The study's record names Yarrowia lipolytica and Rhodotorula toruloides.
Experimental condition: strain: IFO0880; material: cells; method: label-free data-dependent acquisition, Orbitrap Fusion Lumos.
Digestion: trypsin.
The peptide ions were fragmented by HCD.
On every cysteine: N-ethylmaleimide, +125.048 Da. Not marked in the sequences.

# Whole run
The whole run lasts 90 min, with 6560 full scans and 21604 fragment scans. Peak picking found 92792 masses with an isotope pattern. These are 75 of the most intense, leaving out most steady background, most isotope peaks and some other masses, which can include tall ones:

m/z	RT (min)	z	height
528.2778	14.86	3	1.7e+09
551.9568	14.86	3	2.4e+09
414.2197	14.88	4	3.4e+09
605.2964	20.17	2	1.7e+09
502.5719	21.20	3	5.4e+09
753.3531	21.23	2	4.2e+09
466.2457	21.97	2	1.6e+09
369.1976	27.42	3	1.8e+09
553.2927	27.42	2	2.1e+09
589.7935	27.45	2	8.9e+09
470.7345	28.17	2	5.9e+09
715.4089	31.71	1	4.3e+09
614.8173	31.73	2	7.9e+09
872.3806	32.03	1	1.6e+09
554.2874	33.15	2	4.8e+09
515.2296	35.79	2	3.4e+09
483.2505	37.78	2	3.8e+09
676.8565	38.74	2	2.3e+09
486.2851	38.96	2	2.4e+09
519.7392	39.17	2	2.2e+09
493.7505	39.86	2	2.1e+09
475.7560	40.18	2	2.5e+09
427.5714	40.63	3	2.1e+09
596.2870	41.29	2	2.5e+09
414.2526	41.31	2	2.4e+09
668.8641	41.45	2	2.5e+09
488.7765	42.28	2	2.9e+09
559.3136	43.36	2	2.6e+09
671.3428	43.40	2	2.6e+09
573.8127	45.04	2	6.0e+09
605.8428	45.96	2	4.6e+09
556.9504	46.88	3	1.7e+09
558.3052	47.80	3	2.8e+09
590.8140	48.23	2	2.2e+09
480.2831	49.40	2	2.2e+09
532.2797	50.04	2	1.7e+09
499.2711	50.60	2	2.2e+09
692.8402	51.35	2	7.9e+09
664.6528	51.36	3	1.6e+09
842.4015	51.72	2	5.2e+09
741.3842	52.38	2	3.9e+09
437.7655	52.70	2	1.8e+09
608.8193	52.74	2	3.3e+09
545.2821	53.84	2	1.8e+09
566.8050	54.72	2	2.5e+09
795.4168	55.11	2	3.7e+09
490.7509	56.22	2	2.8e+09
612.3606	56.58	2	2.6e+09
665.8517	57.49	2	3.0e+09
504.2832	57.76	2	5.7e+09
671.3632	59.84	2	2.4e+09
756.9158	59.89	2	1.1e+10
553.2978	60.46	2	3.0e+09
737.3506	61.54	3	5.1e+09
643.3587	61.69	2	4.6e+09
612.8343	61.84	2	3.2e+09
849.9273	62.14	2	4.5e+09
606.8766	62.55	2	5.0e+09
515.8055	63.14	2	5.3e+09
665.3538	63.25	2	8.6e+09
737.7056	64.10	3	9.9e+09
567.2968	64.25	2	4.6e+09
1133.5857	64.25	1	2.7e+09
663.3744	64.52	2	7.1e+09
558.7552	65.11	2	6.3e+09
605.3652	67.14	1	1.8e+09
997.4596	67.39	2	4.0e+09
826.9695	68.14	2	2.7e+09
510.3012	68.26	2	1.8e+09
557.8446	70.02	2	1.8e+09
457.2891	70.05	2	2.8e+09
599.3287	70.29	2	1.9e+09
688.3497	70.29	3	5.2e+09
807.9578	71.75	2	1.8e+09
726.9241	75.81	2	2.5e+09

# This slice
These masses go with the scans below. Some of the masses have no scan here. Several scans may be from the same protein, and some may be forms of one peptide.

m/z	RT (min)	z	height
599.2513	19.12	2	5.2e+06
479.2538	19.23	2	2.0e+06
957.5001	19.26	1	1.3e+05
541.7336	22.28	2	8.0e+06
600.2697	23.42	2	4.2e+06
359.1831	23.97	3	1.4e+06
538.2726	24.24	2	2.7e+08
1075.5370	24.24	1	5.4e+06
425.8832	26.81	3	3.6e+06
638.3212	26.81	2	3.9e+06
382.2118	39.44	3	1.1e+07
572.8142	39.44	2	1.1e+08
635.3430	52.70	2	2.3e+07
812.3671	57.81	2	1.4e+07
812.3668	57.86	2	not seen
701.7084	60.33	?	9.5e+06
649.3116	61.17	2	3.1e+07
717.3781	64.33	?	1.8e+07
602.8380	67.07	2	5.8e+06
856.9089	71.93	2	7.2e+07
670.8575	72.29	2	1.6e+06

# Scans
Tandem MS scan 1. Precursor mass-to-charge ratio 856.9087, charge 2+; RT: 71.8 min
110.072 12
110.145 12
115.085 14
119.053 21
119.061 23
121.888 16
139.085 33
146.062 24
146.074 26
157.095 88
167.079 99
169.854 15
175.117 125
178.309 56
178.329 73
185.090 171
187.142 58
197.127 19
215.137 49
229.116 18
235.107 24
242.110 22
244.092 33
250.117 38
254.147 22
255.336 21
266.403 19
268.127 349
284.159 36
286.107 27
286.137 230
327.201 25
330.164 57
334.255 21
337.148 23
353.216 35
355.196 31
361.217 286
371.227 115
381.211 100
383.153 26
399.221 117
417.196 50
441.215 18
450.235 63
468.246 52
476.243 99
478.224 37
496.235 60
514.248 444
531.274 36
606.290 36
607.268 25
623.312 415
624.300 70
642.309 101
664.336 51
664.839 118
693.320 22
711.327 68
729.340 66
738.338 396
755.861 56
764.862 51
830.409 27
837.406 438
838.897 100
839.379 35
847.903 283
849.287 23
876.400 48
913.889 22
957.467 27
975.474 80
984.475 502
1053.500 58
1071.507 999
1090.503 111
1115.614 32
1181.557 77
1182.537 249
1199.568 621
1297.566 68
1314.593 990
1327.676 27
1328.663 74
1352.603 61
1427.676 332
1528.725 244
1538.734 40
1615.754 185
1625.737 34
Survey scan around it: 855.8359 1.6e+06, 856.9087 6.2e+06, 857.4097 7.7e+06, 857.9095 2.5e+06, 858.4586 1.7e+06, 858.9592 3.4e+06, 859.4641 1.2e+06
Candidate peptides: {"PSTLDQSFVDFDSVR": "secure, 99%"}
Labelled peaks: 157.095 [a2] | 167.079 [b2-H2O] | 175.117 [y1] | 185.090 [b2] | 187.142 [internal TL-CO] | 197.127 [internal TL-H2O] | 215.137 [internal TL] | 229.116 [internal LD] | 235.107 [internal SF] | 244.092 [internal DQ] | 268.127 [b3-H2O] | 286.137 [b3] | 330.164 [internal TLD] | 361.217 [y3] | 371.227 [a4] | 381.211 [b4-H2O] | 399.221 [b4] | 417.196 [internal STLD] | 476.243 [y4] | 496.235 [b5-H2O] | 514.248 [b5] | 606.290 [y5-NH3] | 623.312 [y5] | 624.300 [b6-H2O] | 642.309 [b6] | 711.327 [b7-H2O] | 729.340 [b7] | 738.338 [y6] | 755.861 [y13-H2O²⁺] | 764.862 [y13²⁺] | 837.406 [y7] | 847.903 [precursor-H2O²⁺] | 876.400 [b8] | 957.467 [b9-H2O] | 975.474 [b9] | 984.475 [y8] | 1053.500 [y9-H2O] | 1071.507 [y9] | 1090.503 [b10] | 1181.557 [y10-H2O] | 1182.537 [y10-NH3] | 1199.568 [y10] | 1297.566 [y11-NH3] | 1314.593 [y11] | 1352.603 [b12] | 1427.676 [y12] | 1528.725 [y13] | 1615.754 [y14]

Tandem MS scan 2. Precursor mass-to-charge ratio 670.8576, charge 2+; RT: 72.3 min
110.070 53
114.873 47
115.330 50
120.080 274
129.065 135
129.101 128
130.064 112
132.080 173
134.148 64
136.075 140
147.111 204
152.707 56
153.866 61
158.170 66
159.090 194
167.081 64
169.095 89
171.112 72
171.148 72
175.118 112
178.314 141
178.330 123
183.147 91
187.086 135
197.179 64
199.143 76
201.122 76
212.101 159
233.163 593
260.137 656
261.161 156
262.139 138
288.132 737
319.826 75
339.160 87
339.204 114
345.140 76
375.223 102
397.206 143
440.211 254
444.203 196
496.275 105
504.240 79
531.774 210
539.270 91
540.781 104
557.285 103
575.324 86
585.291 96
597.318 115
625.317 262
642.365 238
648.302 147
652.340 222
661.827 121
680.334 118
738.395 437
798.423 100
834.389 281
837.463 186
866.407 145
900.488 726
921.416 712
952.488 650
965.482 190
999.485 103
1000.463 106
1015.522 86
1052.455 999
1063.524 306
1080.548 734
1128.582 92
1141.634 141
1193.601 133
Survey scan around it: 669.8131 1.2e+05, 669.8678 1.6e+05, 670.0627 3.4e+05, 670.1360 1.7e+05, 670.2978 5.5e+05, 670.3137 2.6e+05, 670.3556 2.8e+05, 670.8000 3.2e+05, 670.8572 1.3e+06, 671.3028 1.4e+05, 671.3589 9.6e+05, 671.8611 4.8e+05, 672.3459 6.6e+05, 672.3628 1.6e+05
Candidate peptides: {"FLQDVLEVSYK": "secure, 99%"}
Labelled peaks: 120.080 [imm. F] | 129.101 [y1-H2O] | 136.075 [imm. Y] | 147.111 [y1] | 233.163 [a2] | 261.161 [b2] | 397.206 [y3] | 496.275 [y4] | 504.240 [b4] | 531.774 [y9-H2O²⁺] | 540.781 [y9²⁺] | 585.291 [b5-H2O] | 597.318 [y10²⁺] | 625.317 [y5] | 738.395 [y6] | 837.463 [y7] | 952.488 [y8] | 1063.524 [y9-NH3] | 1080.548 [y9]

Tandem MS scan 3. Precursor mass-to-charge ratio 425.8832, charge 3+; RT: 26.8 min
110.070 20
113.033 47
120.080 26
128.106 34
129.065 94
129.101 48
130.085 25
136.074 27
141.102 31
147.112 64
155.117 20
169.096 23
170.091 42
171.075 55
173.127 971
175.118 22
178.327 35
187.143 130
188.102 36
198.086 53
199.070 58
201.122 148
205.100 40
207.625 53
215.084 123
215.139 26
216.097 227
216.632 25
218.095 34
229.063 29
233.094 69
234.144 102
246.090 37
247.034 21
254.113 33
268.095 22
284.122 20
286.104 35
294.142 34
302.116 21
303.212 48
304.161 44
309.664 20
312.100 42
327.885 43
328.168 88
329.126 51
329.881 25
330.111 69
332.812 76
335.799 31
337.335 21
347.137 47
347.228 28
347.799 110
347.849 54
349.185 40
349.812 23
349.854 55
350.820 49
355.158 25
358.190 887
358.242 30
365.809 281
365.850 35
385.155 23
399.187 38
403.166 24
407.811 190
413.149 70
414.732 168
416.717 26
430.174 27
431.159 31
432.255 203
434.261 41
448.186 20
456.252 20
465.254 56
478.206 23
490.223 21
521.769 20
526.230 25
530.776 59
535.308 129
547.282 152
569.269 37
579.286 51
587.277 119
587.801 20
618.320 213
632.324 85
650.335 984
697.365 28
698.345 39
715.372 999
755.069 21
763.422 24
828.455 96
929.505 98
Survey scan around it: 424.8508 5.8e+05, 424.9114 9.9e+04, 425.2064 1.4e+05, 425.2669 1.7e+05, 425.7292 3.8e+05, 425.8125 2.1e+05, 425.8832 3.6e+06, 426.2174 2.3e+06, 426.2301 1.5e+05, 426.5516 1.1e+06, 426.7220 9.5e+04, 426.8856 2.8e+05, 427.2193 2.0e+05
Candidate peptides: {"TNMTLPADERK": "secure, 99%"}
Labelled peaks: 129.101 [y1-H2O] | 130.085 [y1-NH3] | 141.102 [internal PA-CO] | 147.112 [y1] | 169.096 [internal PA] | 187.143 [internal TL-CO] | 188.102 [a2] | 198.086 [b2-H2O] | 199.070 [b2-NH3] | 205.100 [internal MT-CO] | 207.625 [y3-H2O²⁺] | 215.084 [internal MT-H2O] | 215.139 [internal TL] | 216.097 [b2] | 216.632 [y3²⁺] | 218.095 [internal NM-CO] | 233.094 [internal MT] | 246.090 [internal NM] | 284.122 [internal PAD] | 303.212 [y2] | 309.664 [y5²⁺] | 329.126 [b3-H2O] | 330.111 [b3-NH3] | 347.137 [b3] | 349.185 [y6-H2O²⁺] | 358.190 [y6²⁺] | 414.732 [y7²⁺] | 430.174 [b4-H2O] | 431.159 [b4-NH3] | 432.255 [y3] | 448.186 [b4] | 456.252 [y8-H2O²⁺] | 465.254 [y8²⁺] | 521.769 [y9-H2O²⁺] | 530.776 [y9²⁺] | 547.282 [y4] | 569.269 [internal PADER] | 579.286 [y10-NH3²⁺] | 587.801 [y10²⁺] | 618.320 [y5] | 697.365 [y6-H2O] | 698.345 [y6-NH3] | 715.372 [y6] | 828.455 [y7] | 929.505 [y8]

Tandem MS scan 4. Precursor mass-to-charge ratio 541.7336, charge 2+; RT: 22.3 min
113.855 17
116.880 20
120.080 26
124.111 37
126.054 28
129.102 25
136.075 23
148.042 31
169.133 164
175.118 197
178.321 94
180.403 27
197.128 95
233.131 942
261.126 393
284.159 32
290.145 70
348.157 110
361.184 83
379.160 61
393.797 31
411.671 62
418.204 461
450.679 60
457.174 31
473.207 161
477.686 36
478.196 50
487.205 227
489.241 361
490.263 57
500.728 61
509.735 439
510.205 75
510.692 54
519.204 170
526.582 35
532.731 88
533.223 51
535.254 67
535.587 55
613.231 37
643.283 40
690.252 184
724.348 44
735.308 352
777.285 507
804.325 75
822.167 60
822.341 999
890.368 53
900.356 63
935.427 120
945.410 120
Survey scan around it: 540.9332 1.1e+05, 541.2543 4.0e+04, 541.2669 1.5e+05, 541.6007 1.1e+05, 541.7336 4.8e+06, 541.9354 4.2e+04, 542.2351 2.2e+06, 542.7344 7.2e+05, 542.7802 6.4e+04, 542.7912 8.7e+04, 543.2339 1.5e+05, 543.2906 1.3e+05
Candidate peptides: no confident match

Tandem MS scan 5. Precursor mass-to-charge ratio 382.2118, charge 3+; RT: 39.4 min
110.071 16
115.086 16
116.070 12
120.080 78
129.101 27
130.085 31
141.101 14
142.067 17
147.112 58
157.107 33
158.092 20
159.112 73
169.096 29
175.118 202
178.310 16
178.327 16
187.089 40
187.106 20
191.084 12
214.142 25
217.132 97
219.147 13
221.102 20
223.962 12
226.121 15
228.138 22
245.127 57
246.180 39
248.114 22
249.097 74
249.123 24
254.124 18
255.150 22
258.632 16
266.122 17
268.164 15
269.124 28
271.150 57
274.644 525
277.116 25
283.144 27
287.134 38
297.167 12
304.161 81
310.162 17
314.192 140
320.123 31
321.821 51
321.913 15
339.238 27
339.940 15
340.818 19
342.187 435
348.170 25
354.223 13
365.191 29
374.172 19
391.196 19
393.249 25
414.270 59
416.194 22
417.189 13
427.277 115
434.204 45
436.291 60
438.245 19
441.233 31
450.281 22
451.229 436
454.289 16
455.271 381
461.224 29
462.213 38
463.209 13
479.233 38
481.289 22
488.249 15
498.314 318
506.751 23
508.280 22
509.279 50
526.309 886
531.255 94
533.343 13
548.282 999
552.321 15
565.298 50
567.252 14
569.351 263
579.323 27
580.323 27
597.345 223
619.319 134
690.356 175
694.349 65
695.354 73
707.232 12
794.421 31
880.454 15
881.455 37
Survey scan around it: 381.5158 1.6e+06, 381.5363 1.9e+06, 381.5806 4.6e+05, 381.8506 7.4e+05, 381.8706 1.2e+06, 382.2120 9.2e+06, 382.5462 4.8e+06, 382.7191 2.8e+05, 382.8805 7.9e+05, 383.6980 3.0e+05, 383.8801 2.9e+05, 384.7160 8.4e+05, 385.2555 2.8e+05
Candidate peptides: {"RNALAAPFER": "secure, 99%"}
Labelled peaks: 120.080 [imm. F] | 141.101 [internal AP-CO] | 157.107 [y1-H2O] | 158.092 [y1-NH3] | 169.096 [internal AP] | 175.118 [y1] | 217.132 [internal PF-CO] | 226.121 [y3²⁺] | 228.138 [b4²⁺] | 245.127 [internal PF] | 249.123 [internal FE-CO] | 254.124 [b2-NH3] | 271.150 [b2] | 274.644 [y4²⁺] | 277.116 [internal FE] | 287.134 [y2-NH3] | 304.161 [y2] | 310.162 [y5²⁺] | 314.192 [a3] | 342.187 [b3] | 374.172 [internal PFE] | 427.277 [a4] | 434.204 [y3-NH3] | 438.245 [b4-NH3] | 451.229 [y3] | 455.271 [b4] | 498.314 [a5] | 509.279 [b5-NH3] | 526.309 [b5] | 531.255 [y4-NH3] | 548.282 [y4] | 569.351 [a6] | 580.323 [b6-NH3] | 597.345 [b6] | 619.319 [y5] | 690.356 [y6]
Likely also present: KPLPPPVPAVK (3+), giving 147.112 [y1] | 246.180 [y2] | 339.238 [b3] | 414.270 [y4] | 436.291 [b4] | 533.343 [b5]

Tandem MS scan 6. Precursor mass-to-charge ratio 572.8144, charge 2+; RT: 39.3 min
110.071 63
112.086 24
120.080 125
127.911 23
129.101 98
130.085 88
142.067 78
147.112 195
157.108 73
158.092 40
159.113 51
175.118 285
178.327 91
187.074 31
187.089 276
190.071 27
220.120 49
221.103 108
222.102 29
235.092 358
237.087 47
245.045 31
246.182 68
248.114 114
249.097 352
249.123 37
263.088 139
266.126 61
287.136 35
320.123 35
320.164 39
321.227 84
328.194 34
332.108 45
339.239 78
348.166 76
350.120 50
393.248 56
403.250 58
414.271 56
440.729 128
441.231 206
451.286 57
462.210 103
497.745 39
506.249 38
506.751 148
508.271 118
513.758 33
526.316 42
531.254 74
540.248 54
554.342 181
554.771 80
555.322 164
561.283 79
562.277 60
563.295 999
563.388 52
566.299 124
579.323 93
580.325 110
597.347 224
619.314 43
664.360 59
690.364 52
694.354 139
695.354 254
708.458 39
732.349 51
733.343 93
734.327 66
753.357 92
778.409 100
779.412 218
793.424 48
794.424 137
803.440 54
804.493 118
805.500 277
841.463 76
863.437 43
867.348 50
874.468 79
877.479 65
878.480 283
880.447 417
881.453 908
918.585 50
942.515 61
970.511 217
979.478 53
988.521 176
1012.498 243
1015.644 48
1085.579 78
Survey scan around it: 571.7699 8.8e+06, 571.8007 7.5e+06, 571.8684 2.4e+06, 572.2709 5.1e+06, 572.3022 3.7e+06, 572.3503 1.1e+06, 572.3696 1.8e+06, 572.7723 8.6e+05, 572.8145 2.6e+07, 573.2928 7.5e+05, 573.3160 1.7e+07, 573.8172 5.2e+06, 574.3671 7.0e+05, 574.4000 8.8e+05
The same neutral mass as scan 5, in a different charge state and at about the same time. The peaks in common include that scan's b5, b6, y1, y5 and y6.
Candidate peptides: {"RNALAAPFER": "probable, 90%"}
Labelled peaks: 112.086 [imm. R-NH3] | 120.080 [imm. F] | 157.108 [y1-H2O] | 158.092 [y1-NH3] | 175.118 [y1] | 287.136 [y2-NH3] | 526.316 [b5] | 531.254 [y4-NH3] | 580.325 [b6-NH3] | 597.347 [b6] | 619.314 [y5] | 690.364 [y6] | 803.440 [y7] | 841.463 [b8] | 874.468 [y8] | 942.515 [a9] | 970.511 [b9] | 988.521 [y9]
Likely also present: MMSVDEFRK (2+), giving 147.112 [y1] | 263.088 [b2] | 350.120 [b3] | 579.323 [y4] | 694.354 [y5] | 793.424 [y6] | 880.447 [y7]

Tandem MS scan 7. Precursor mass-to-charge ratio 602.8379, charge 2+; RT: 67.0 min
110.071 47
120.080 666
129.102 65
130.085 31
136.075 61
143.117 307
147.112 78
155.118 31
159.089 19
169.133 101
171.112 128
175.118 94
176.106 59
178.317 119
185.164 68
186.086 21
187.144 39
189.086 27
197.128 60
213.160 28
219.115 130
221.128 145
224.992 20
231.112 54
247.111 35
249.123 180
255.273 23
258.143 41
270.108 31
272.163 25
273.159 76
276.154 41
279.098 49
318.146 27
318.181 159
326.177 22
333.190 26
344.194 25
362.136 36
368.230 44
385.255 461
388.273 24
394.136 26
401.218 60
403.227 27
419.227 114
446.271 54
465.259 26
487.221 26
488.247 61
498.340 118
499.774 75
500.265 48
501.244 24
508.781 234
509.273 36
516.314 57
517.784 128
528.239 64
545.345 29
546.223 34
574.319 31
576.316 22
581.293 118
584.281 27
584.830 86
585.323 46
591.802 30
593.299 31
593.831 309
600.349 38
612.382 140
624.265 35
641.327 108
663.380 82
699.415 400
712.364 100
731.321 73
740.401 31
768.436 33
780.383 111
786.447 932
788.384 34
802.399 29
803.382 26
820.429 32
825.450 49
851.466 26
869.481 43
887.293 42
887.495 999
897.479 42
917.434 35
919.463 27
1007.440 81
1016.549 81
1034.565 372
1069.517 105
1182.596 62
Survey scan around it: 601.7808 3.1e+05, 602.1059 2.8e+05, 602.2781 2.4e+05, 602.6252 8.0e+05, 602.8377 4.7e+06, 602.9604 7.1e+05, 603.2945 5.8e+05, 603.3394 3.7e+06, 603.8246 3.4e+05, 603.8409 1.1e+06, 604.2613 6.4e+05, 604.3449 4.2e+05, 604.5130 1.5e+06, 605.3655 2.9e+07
Candidate peptides: {"GLFTSSNLPLR": "secure, 99%"}
Labelled peaks: 120.080 [imm. F] | 143.117 [a2] | 171.112 [b2] | 175.118 [y1] | 189.086 [internal TS] | 221.128 [internal FT-CO] | 231.112 [internal FT-H2O] | 249.123 [internal FT] | 318.181 [b3] | 368.230 [y3-NH3] | 385.255 [y3] | 401.218 [b4-H2O] | 419.227 [b4] | 488.247 [b5-H2O] | 498.340 [y4] | 508.781 [y9-H2O²⁺] | 509.273 [y9-NH3²⁺] | 517.784 [y9²⁺] | 593.299 [b6] | 593.831 [precursor-H2O²⁺] | 612.382 [y5] | 699.415 [y6] | 768.436 [y7-H2O] | 786.447 [y7] | 820.429 [b8] | 869.481 [y8-H2O] | 887.495 [y8] | 1016.549 [y9-H2O] | 1034.565 [y9]

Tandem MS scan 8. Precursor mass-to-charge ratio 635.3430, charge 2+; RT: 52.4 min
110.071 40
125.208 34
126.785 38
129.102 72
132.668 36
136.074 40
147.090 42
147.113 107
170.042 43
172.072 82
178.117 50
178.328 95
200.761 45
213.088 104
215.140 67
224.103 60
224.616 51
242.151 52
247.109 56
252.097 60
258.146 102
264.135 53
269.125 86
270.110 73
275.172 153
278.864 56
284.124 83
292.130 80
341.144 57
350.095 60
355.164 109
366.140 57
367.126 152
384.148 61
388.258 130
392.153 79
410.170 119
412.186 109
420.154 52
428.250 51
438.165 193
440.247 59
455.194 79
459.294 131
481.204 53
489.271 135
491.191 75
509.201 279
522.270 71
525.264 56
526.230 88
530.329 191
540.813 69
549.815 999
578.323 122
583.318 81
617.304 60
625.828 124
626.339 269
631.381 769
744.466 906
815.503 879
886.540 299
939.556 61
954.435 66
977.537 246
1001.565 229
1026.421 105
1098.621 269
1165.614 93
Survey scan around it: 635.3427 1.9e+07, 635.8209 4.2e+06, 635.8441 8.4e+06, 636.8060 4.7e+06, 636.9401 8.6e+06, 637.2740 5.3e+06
Candidate peptides: {"NGPDAAITAALQK": "secure, 99%"}
Labelled peaks: 129.102 [y1-H2O] | 147.113 [y1] | 172.072 [b2] | 213.088 [internal PD] | 215.140 [internal IT] | 242.151 [internal LQ] | 252.097 [b3-NH3] | 258.146 [y2-NH3] | 269.125 [b3] | 270.110 [internal GPD] | 275.172 [y2] | 284.124 [internal PDA] | 355.164 [internal PDAA] | 366.140 [b4-H2O] | 367.126 [b4-NH3] | 384.148 [b4] | 388.258 [y3] | 438.165 [b5-NH3] | 455.194 [b5] | 459.294 [y4] | 509.201 [b6-NH3] | 526.230 [b6] | 530.329 [y5] | 540.813 [y11-H2O²⁺] | 549.815 [y11²⁺] | 578.323 [y12²⁺] | 626.339 [precursor-H2O²⁺] | 631.381 [y6] | 744.466 [y7] | 815.503 [y8] | 886.540 [y9] | 1001.565 [y10] | 1098.621 [y11]

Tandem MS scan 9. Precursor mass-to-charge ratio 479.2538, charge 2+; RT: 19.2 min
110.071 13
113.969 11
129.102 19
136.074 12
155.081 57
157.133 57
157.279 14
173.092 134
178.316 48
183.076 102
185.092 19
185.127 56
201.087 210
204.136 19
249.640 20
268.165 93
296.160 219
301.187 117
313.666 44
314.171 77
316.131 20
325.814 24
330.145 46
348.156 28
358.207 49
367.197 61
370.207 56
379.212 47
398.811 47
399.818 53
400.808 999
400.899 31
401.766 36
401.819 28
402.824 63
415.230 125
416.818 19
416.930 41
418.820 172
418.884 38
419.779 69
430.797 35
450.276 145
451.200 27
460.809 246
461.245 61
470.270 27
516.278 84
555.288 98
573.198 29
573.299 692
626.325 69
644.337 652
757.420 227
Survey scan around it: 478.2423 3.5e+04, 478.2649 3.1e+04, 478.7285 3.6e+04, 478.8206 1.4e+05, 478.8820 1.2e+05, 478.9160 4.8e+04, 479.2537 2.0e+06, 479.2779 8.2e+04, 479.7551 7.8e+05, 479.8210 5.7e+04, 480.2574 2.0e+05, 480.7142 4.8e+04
Candidate peptides: {"EALAGTGGPGK": "secure, 99%"}
Labelled peaks: 129.102 [y1-H2O] | 155.081 [internal GP] | 157.133 [internal AL-CO] | 173.092 [a2] | 183.076 [b2-H2O] | 185.127 [internal AL] | 201.087 [b2] | 204.136 [y2] | 249.640 [y6-H2O²⁺] | 296.160 [b3-H2O] | 301.187 [y3] | 313.666 [y8-H2O²⁺] | 314.171 [b3] | 358.207 [y4] | 367.197 [b4-H2O] | 370.207 [y9-H2O²⁺] | 379.212 [y9²⁺] | 415.230 [y5] | 516.278 [y6] | 555.288 [y7-H2O] | 573.299 [y7] | 626.325 [y8-H2O] | 644.337 [y8] | 757.420 [y9]

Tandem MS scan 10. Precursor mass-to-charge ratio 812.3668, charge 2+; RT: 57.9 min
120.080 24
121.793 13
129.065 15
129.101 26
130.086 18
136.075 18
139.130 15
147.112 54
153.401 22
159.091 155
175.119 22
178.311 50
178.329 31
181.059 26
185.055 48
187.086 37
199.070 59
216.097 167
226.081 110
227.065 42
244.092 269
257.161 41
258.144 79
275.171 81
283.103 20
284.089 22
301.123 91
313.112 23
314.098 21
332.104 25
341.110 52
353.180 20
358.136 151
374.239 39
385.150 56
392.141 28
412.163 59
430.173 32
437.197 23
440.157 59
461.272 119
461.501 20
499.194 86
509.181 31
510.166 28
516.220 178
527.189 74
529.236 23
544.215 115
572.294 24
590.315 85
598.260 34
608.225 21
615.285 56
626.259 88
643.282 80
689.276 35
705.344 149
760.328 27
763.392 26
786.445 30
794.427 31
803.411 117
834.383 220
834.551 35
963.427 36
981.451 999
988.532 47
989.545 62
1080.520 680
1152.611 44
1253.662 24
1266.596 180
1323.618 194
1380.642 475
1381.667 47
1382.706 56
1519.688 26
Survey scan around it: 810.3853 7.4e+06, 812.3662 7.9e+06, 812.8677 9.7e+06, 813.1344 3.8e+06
Candidate peptides: {"NEGGWVFEDESVQK": "secure, 99%"}
Labelled peaks: 120.080 [imm. F] | 129.101 [y1-H2O] | 130.086 [y1-NH3] | 147.112 [y1] | 159.091 [imm. W] | 216.097 [a2] | 226.081 [b2-H2O] | 227.065 [b2-NH3] | 244.092 [b2] | 257.161 [y2-H2O] | 258.144 [y2-NH3] | 275.171 [y2] | 283.103 [b3-H2O] | 284.089 [b3-NH3] | 341.110 [b4-NH3] | 358.136 [b4] | 374.239 [y3] | 430.173 [internal EGGW] | 461.272 [y4] | 516.220 [a5] | 527.189 [b5-NH3] | 544.215 [b5] | 590.315 [y5] | 615.285 [a6] | 626.259 [b6-NH3] | 643.282 [b6] | 705.344 [y6] | 834.383 [y7] | 981.451 [y8] | 1080.520 [y9] | 1266.596 [y10] | 1323.618 [y11] | 1380.642 [y12]

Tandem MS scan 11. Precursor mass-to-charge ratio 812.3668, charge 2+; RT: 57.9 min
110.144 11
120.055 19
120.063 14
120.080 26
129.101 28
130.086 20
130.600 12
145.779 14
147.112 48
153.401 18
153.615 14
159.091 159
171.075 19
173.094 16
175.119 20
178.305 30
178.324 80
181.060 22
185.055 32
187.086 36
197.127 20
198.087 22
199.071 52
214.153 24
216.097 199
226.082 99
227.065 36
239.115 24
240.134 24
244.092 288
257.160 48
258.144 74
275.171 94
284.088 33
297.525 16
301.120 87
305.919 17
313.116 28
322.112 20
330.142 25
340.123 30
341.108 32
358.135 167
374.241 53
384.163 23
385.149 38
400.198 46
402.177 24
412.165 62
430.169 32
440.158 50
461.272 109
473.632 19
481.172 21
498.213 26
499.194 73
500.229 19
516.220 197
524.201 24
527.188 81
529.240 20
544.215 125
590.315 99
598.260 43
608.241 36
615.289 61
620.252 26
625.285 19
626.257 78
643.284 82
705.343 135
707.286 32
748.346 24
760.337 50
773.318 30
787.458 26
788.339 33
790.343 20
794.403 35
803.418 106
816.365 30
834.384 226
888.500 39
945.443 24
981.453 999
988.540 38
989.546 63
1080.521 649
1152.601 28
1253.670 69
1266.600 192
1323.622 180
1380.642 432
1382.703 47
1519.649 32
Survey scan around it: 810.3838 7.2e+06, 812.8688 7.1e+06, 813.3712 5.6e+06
The same precursor as scan 10 and at about the same time. The peaks in common include scan 10's y5, y6, y7, y8, y9, y10, y11 and y12.
Candidate peptides: {"NEGGWVFEDESVQK": "secure, 99%"}
Labelled peaks: 120.080 [imm. F] | 129.101 [y1-H2O] | 130.086 [y1-NH3] | 147.112 [y1] | 159.091 [imm. W] | 216.097 [a2] | 226.082 [b2-H2O] | 227.065 [b2-NH3] | 244.092 [b2] | 257.160 [y2-H2O] | 258.144 [y2-NH3] | 275.171 [y2] | 284.088 [b3-NH3] | 330.142 [a4] | 340.123 [b4-H2O] | 341.108 [b4-NH3] | 358.135 [b4] | 374.241 [y3] | 400.198 [internal GGWV] | 430.169 [internal EGGW] | 461.272 [y4] | 516.220 [a5] | 527.188 [b5-NH3] | 544.215 [b5] | 590.315 [y5] | 615.289 [a6] | 626.257 [b6-NH3] | 643.284 [b6] | 705.343 [y6] | 773.318 [b7-NH3] | 834.384 [y7] | 981.453 [y8] | 1080.521 [y9] | 1266.600 [y10] | 1323.622 [y11] | 1380.642 [y12]

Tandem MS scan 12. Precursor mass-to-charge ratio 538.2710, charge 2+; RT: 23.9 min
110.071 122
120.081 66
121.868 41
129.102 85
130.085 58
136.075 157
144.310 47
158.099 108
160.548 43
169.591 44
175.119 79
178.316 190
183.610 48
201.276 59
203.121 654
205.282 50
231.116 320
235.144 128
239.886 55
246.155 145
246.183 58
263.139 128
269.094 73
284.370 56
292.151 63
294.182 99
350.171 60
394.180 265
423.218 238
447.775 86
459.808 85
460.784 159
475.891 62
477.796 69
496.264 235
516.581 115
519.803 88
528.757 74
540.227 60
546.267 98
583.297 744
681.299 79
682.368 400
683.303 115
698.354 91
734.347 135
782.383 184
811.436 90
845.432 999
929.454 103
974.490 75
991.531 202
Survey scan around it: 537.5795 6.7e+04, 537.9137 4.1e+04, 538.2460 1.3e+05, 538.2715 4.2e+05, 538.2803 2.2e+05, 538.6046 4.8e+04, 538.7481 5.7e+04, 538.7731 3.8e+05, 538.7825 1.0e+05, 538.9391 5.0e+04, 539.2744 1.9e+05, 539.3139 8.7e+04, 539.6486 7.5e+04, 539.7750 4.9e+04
Candidate peptides: {"MVYVSPSHR": "secure, 98%"}
Labelled peaks: 110.071 [imm. H] | 136.075 [imm. Y] | 175.119 [y1] | 203.121 [a2] | 231.116 [b2] | 235.144 [internal VY-CO] | 263.139 [internal VY] | 292.151 [y5²⁺] | 350.171 [internal YVS] | 394.180 [b3] | 423.218 [y7²⁺] | 496.264 [y4] | 583.297 [y5] | 682.368 [y6] | 845.432 [y7]

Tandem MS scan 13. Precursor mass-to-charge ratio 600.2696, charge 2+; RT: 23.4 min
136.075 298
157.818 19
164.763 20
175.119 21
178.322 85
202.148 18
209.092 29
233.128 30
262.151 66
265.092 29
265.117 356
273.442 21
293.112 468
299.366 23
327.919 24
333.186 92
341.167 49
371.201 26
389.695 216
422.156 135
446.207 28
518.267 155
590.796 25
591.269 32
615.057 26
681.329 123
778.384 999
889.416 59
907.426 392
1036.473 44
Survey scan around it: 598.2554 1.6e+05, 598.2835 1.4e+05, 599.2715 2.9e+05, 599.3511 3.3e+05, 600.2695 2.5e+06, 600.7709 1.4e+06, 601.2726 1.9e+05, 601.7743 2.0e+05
Candidate peptides: {"YEEPYGQASR": "secure, 99%"}
Labelled peaks: 136.075 [imm. Y] | 175.119 [y1] | 262.151 [y2] | 265.117 [a2] | 293.112 [b2] | 333.186 [y3] | 341.167 [y6²⁺] | 389.695 [y7²⁺] | 422.156 [b3] | 518.267 [y5] | 591.269 [precursor-H2O²⁺] | 681.329 [y6] | 778.384 [y7] | 889.416 [y8-H2O] | 907.426 [y8] | 1036.473 [y9]

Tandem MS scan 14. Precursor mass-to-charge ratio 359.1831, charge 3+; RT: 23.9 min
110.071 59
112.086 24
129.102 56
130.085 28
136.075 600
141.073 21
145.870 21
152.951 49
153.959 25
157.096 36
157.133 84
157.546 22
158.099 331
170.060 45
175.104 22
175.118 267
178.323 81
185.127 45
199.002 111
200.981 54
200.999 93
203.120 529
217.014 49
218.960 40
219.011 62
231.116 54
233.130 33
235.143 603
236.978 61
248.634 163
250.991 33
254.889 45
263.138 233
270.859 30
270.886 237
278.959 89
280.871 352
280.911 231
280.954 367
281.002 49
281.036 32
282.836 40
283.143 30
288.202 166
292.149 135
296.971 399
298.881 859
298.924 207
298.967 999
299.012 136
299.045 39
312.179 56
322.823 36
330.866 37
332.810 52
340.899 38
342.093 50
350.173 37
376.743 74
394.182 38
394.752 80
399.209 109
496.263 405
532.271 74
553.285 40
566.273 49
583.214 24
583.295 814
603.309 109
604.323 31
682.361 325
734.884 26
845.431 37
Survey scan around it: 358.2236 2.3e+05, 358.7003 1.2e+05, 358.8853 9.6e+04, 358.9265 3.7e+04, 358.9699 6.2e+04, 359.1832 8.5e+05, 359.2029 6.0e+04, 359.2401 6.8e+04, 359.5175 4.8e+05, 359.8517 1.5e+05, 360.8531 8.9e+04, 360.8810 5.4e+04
Same neutral mass as scan 12, in a different charge state and at about the same time. Shared peaks include that scan's b2, b3, y1, y4, y5, y5²⁺, y6 and y7.
Candidate peptides: {"MVYVSPSHR": "secure, 99%"}
Labelled peaks: 110.071 [imm. H] | 112.086 [imm. R-NH3] | 136.075 [imm. Y] | 175.118 [y1] | 203.120 [a2] | 231.116 [b2] | 248.634 [y4²⁺] | 283.143 [y5-H2O²⁺] | 292.149 [y5²⁺] | 312.179 [y2] | 350.173 [internal YVS] | 394.182 [b3] | 399.209 [y3] | 496.263 [y4] | 566.273 [y5-NH3] | 583.295 [y5] | 682.361 [y6] | 845.431 [y7]

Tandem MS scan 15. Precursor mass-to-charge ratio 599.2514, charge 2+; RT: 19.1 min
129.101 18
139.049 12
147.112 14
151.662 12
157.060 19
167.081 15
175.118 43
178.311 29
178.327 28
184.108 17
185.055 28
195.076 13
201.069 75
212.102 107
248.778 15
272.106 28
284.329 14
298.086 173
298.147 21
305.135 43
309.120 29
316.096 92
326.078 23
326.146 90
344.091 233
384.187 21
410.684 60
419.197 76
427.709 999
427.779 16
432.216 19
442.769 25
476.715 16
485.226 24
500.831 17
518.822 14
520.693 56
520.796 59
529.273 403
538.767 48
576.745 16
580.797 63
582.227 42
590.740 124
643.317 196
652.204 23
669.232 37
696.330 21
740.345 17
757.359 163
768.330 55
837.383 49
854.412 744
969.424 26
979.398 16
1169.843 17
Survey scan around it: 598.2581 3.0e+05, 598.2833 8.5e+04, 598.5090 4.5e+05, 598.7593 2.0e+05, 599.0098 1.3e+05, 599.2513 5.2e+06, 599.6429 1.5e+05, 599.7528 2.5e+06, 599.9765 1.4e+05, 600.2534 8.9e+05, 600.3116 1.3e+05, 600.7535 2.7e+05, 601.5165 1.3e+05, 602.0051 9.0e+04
Candidate peptides: {"CDPNNPQER": "secure, 99%"}
Labelled peaks: 175.118 [y1] | 184.108 [internal PN-CO] | 201.069 [a1] | 212.102 [internal PN] | 316.096 [a2] | 326.078 [b2-H2O] | 326.146 [internal PNN] | 344.091 [b2] | 419.197 [y7-NH3²⁺] | 427.709 [y7²⁺] | 432.216 [y3] | 476.715 [y8-NH3²⁺] | 485.226 [y8²⁺] | 529.273 [y4] | 590.740 [precursor-NH3²⁺] | 643.317 [y5] | 652.204 [b5-NH3] | 669.232 [b5] | 757.359 [y6] | 837.383 [y7-NH3] | 854.412 [y7] | 969.424 [y8]

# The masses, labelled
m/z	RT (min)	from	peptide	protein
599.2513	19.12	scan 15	CDPNNPQER	Alpha/Beta hydrolase fold (A0A0K3CQQ8)
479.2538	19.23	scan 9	EALAGTGGPGK	BY PROTMAP: gi|342319447|gb|EGU11395.1| DEAH box polypeptide 36 [Rhodotorula glutinis ATCC 204091] (A0A0K3CT09)
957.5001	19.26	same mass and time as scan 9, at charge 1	EALAGTGGPGK	BY PROTMAP: gi|342319447|gb|EGU11395.1| DEAH box polypeptide 36 [Rhodotorula glutinis ATCC 204091] (A0A0K3CT09)
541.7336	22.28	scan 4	unlabelled	-
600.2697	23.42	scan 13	YEEPYGQASR	non-specific serine/threonine protein kinase (A0A0K3CT02)
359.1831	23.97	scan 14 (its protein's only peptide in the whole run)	MVYVSPSHR	Proteophosphoglycan (A0A2T0AIY4) (rests on one peptide)
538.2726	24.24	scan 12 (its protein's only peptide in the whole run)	MVYVSPSHR	Proteophosphoglycan (A0A2T0AIY4) (rests on one peptide)
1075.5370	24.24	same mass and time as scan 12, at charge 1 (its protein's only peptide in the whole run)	MVYVSPSHR	Proteophosphoglycan (A0A2T0AIY4) (rests on one peptide)
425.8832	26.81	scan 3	TNMTLPADERK	Alpha/Beta hydrolase fold (A0A0K3CQQ8)
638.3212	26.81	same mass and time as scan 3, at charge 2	TNMTLPADERK	Alpha/Beta hydrolase fold (A0A0K3CQQ8)
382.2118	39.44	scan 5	RNALAAPFER	Arp2/3 complex 34 kDa subunit (A0A0K3CQY0)
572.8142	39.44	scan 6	RNALAAPFER	Arp2/3 complex 34 kDa subunit (A0A0K3CQY0)
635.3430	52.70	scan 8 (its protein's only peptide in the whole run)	NGPDAAITAALQK	BY PROTMAP: gi|472582888|gb|EMS20550.1| tetratricopeptide repeat protein 9C [Rhodosporidium toruloides NP11] gi|647396783|emb|CDR39317.1| RHTO0S04e03862g1_1 [Rhodosporidium toruloides] (A0A0K3CJZ9) (rests on one peptide)
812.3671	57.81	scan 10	NEGGWVFEDESVQK	BY PROTMAP: gi|342319447|gb|EGU11395.1| DEAH box polypeptide 36 [Rhodotorula glutinis ATCC 204091] (A0A0K3CT09)
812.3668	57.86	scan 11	NEGGWVFEDESVQK	BY PROTMAP: gi|342319447|gb|EGU11395.1| DEAH box polypeptide 36 [Rhodotorula glutinis ATCC 204091] (A0A0K3CT09)
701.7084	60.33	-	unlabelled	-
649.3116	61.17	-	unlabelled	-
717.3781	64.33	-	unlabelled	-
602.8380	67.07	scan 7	GLFTSSNLPLR	BY PROTMAP: gi|342319447|gb|EGU11395.1| DEAH box polypeptide 36 [Rhodotorula glutinis ATCC 204091] (A0A0K3CT09)
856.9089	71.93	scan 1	PSTLDQSFVDFDSVR	Arp2/3 complex 34 kDa subunit (A0A0K3CQY0)
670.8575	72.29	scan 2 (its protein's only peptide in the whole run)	FLQDVLEVSYK	Uncharacterized protein (A0A0K3CFX6) (rests on one peptide)

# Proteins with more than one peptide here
- Scans 1, 5 and 6: 2 peptides of Arp2/3 complex 34 kDa subunit (FGENESH: predicted gene_15.254, A0A0K3CQY0). These scans cover residues 23-37 and 118-127 of its 315 residues.
- Scans 3 and 15: 2 peptides of Alpha/Beta hydrolase fold (FGENESH: predicted gene_15.184, A0A0K3CQQ8). These scans cover residues 88-98 and 226-234 of its 255 residues.
- Scans 7, 9, 10 and 11: 3 peptides of BY PROTMAP: gi|342319447|gb|EGU11395.1| DEAH box polypeptide 36 [Rhodotorula glutinis ATCC 204091] (FGENESH: predicted gene_13.27, A0A0K3CT09). These scans cover residues 203-213, 734-747 and 1675-1685 of its 2277 residues.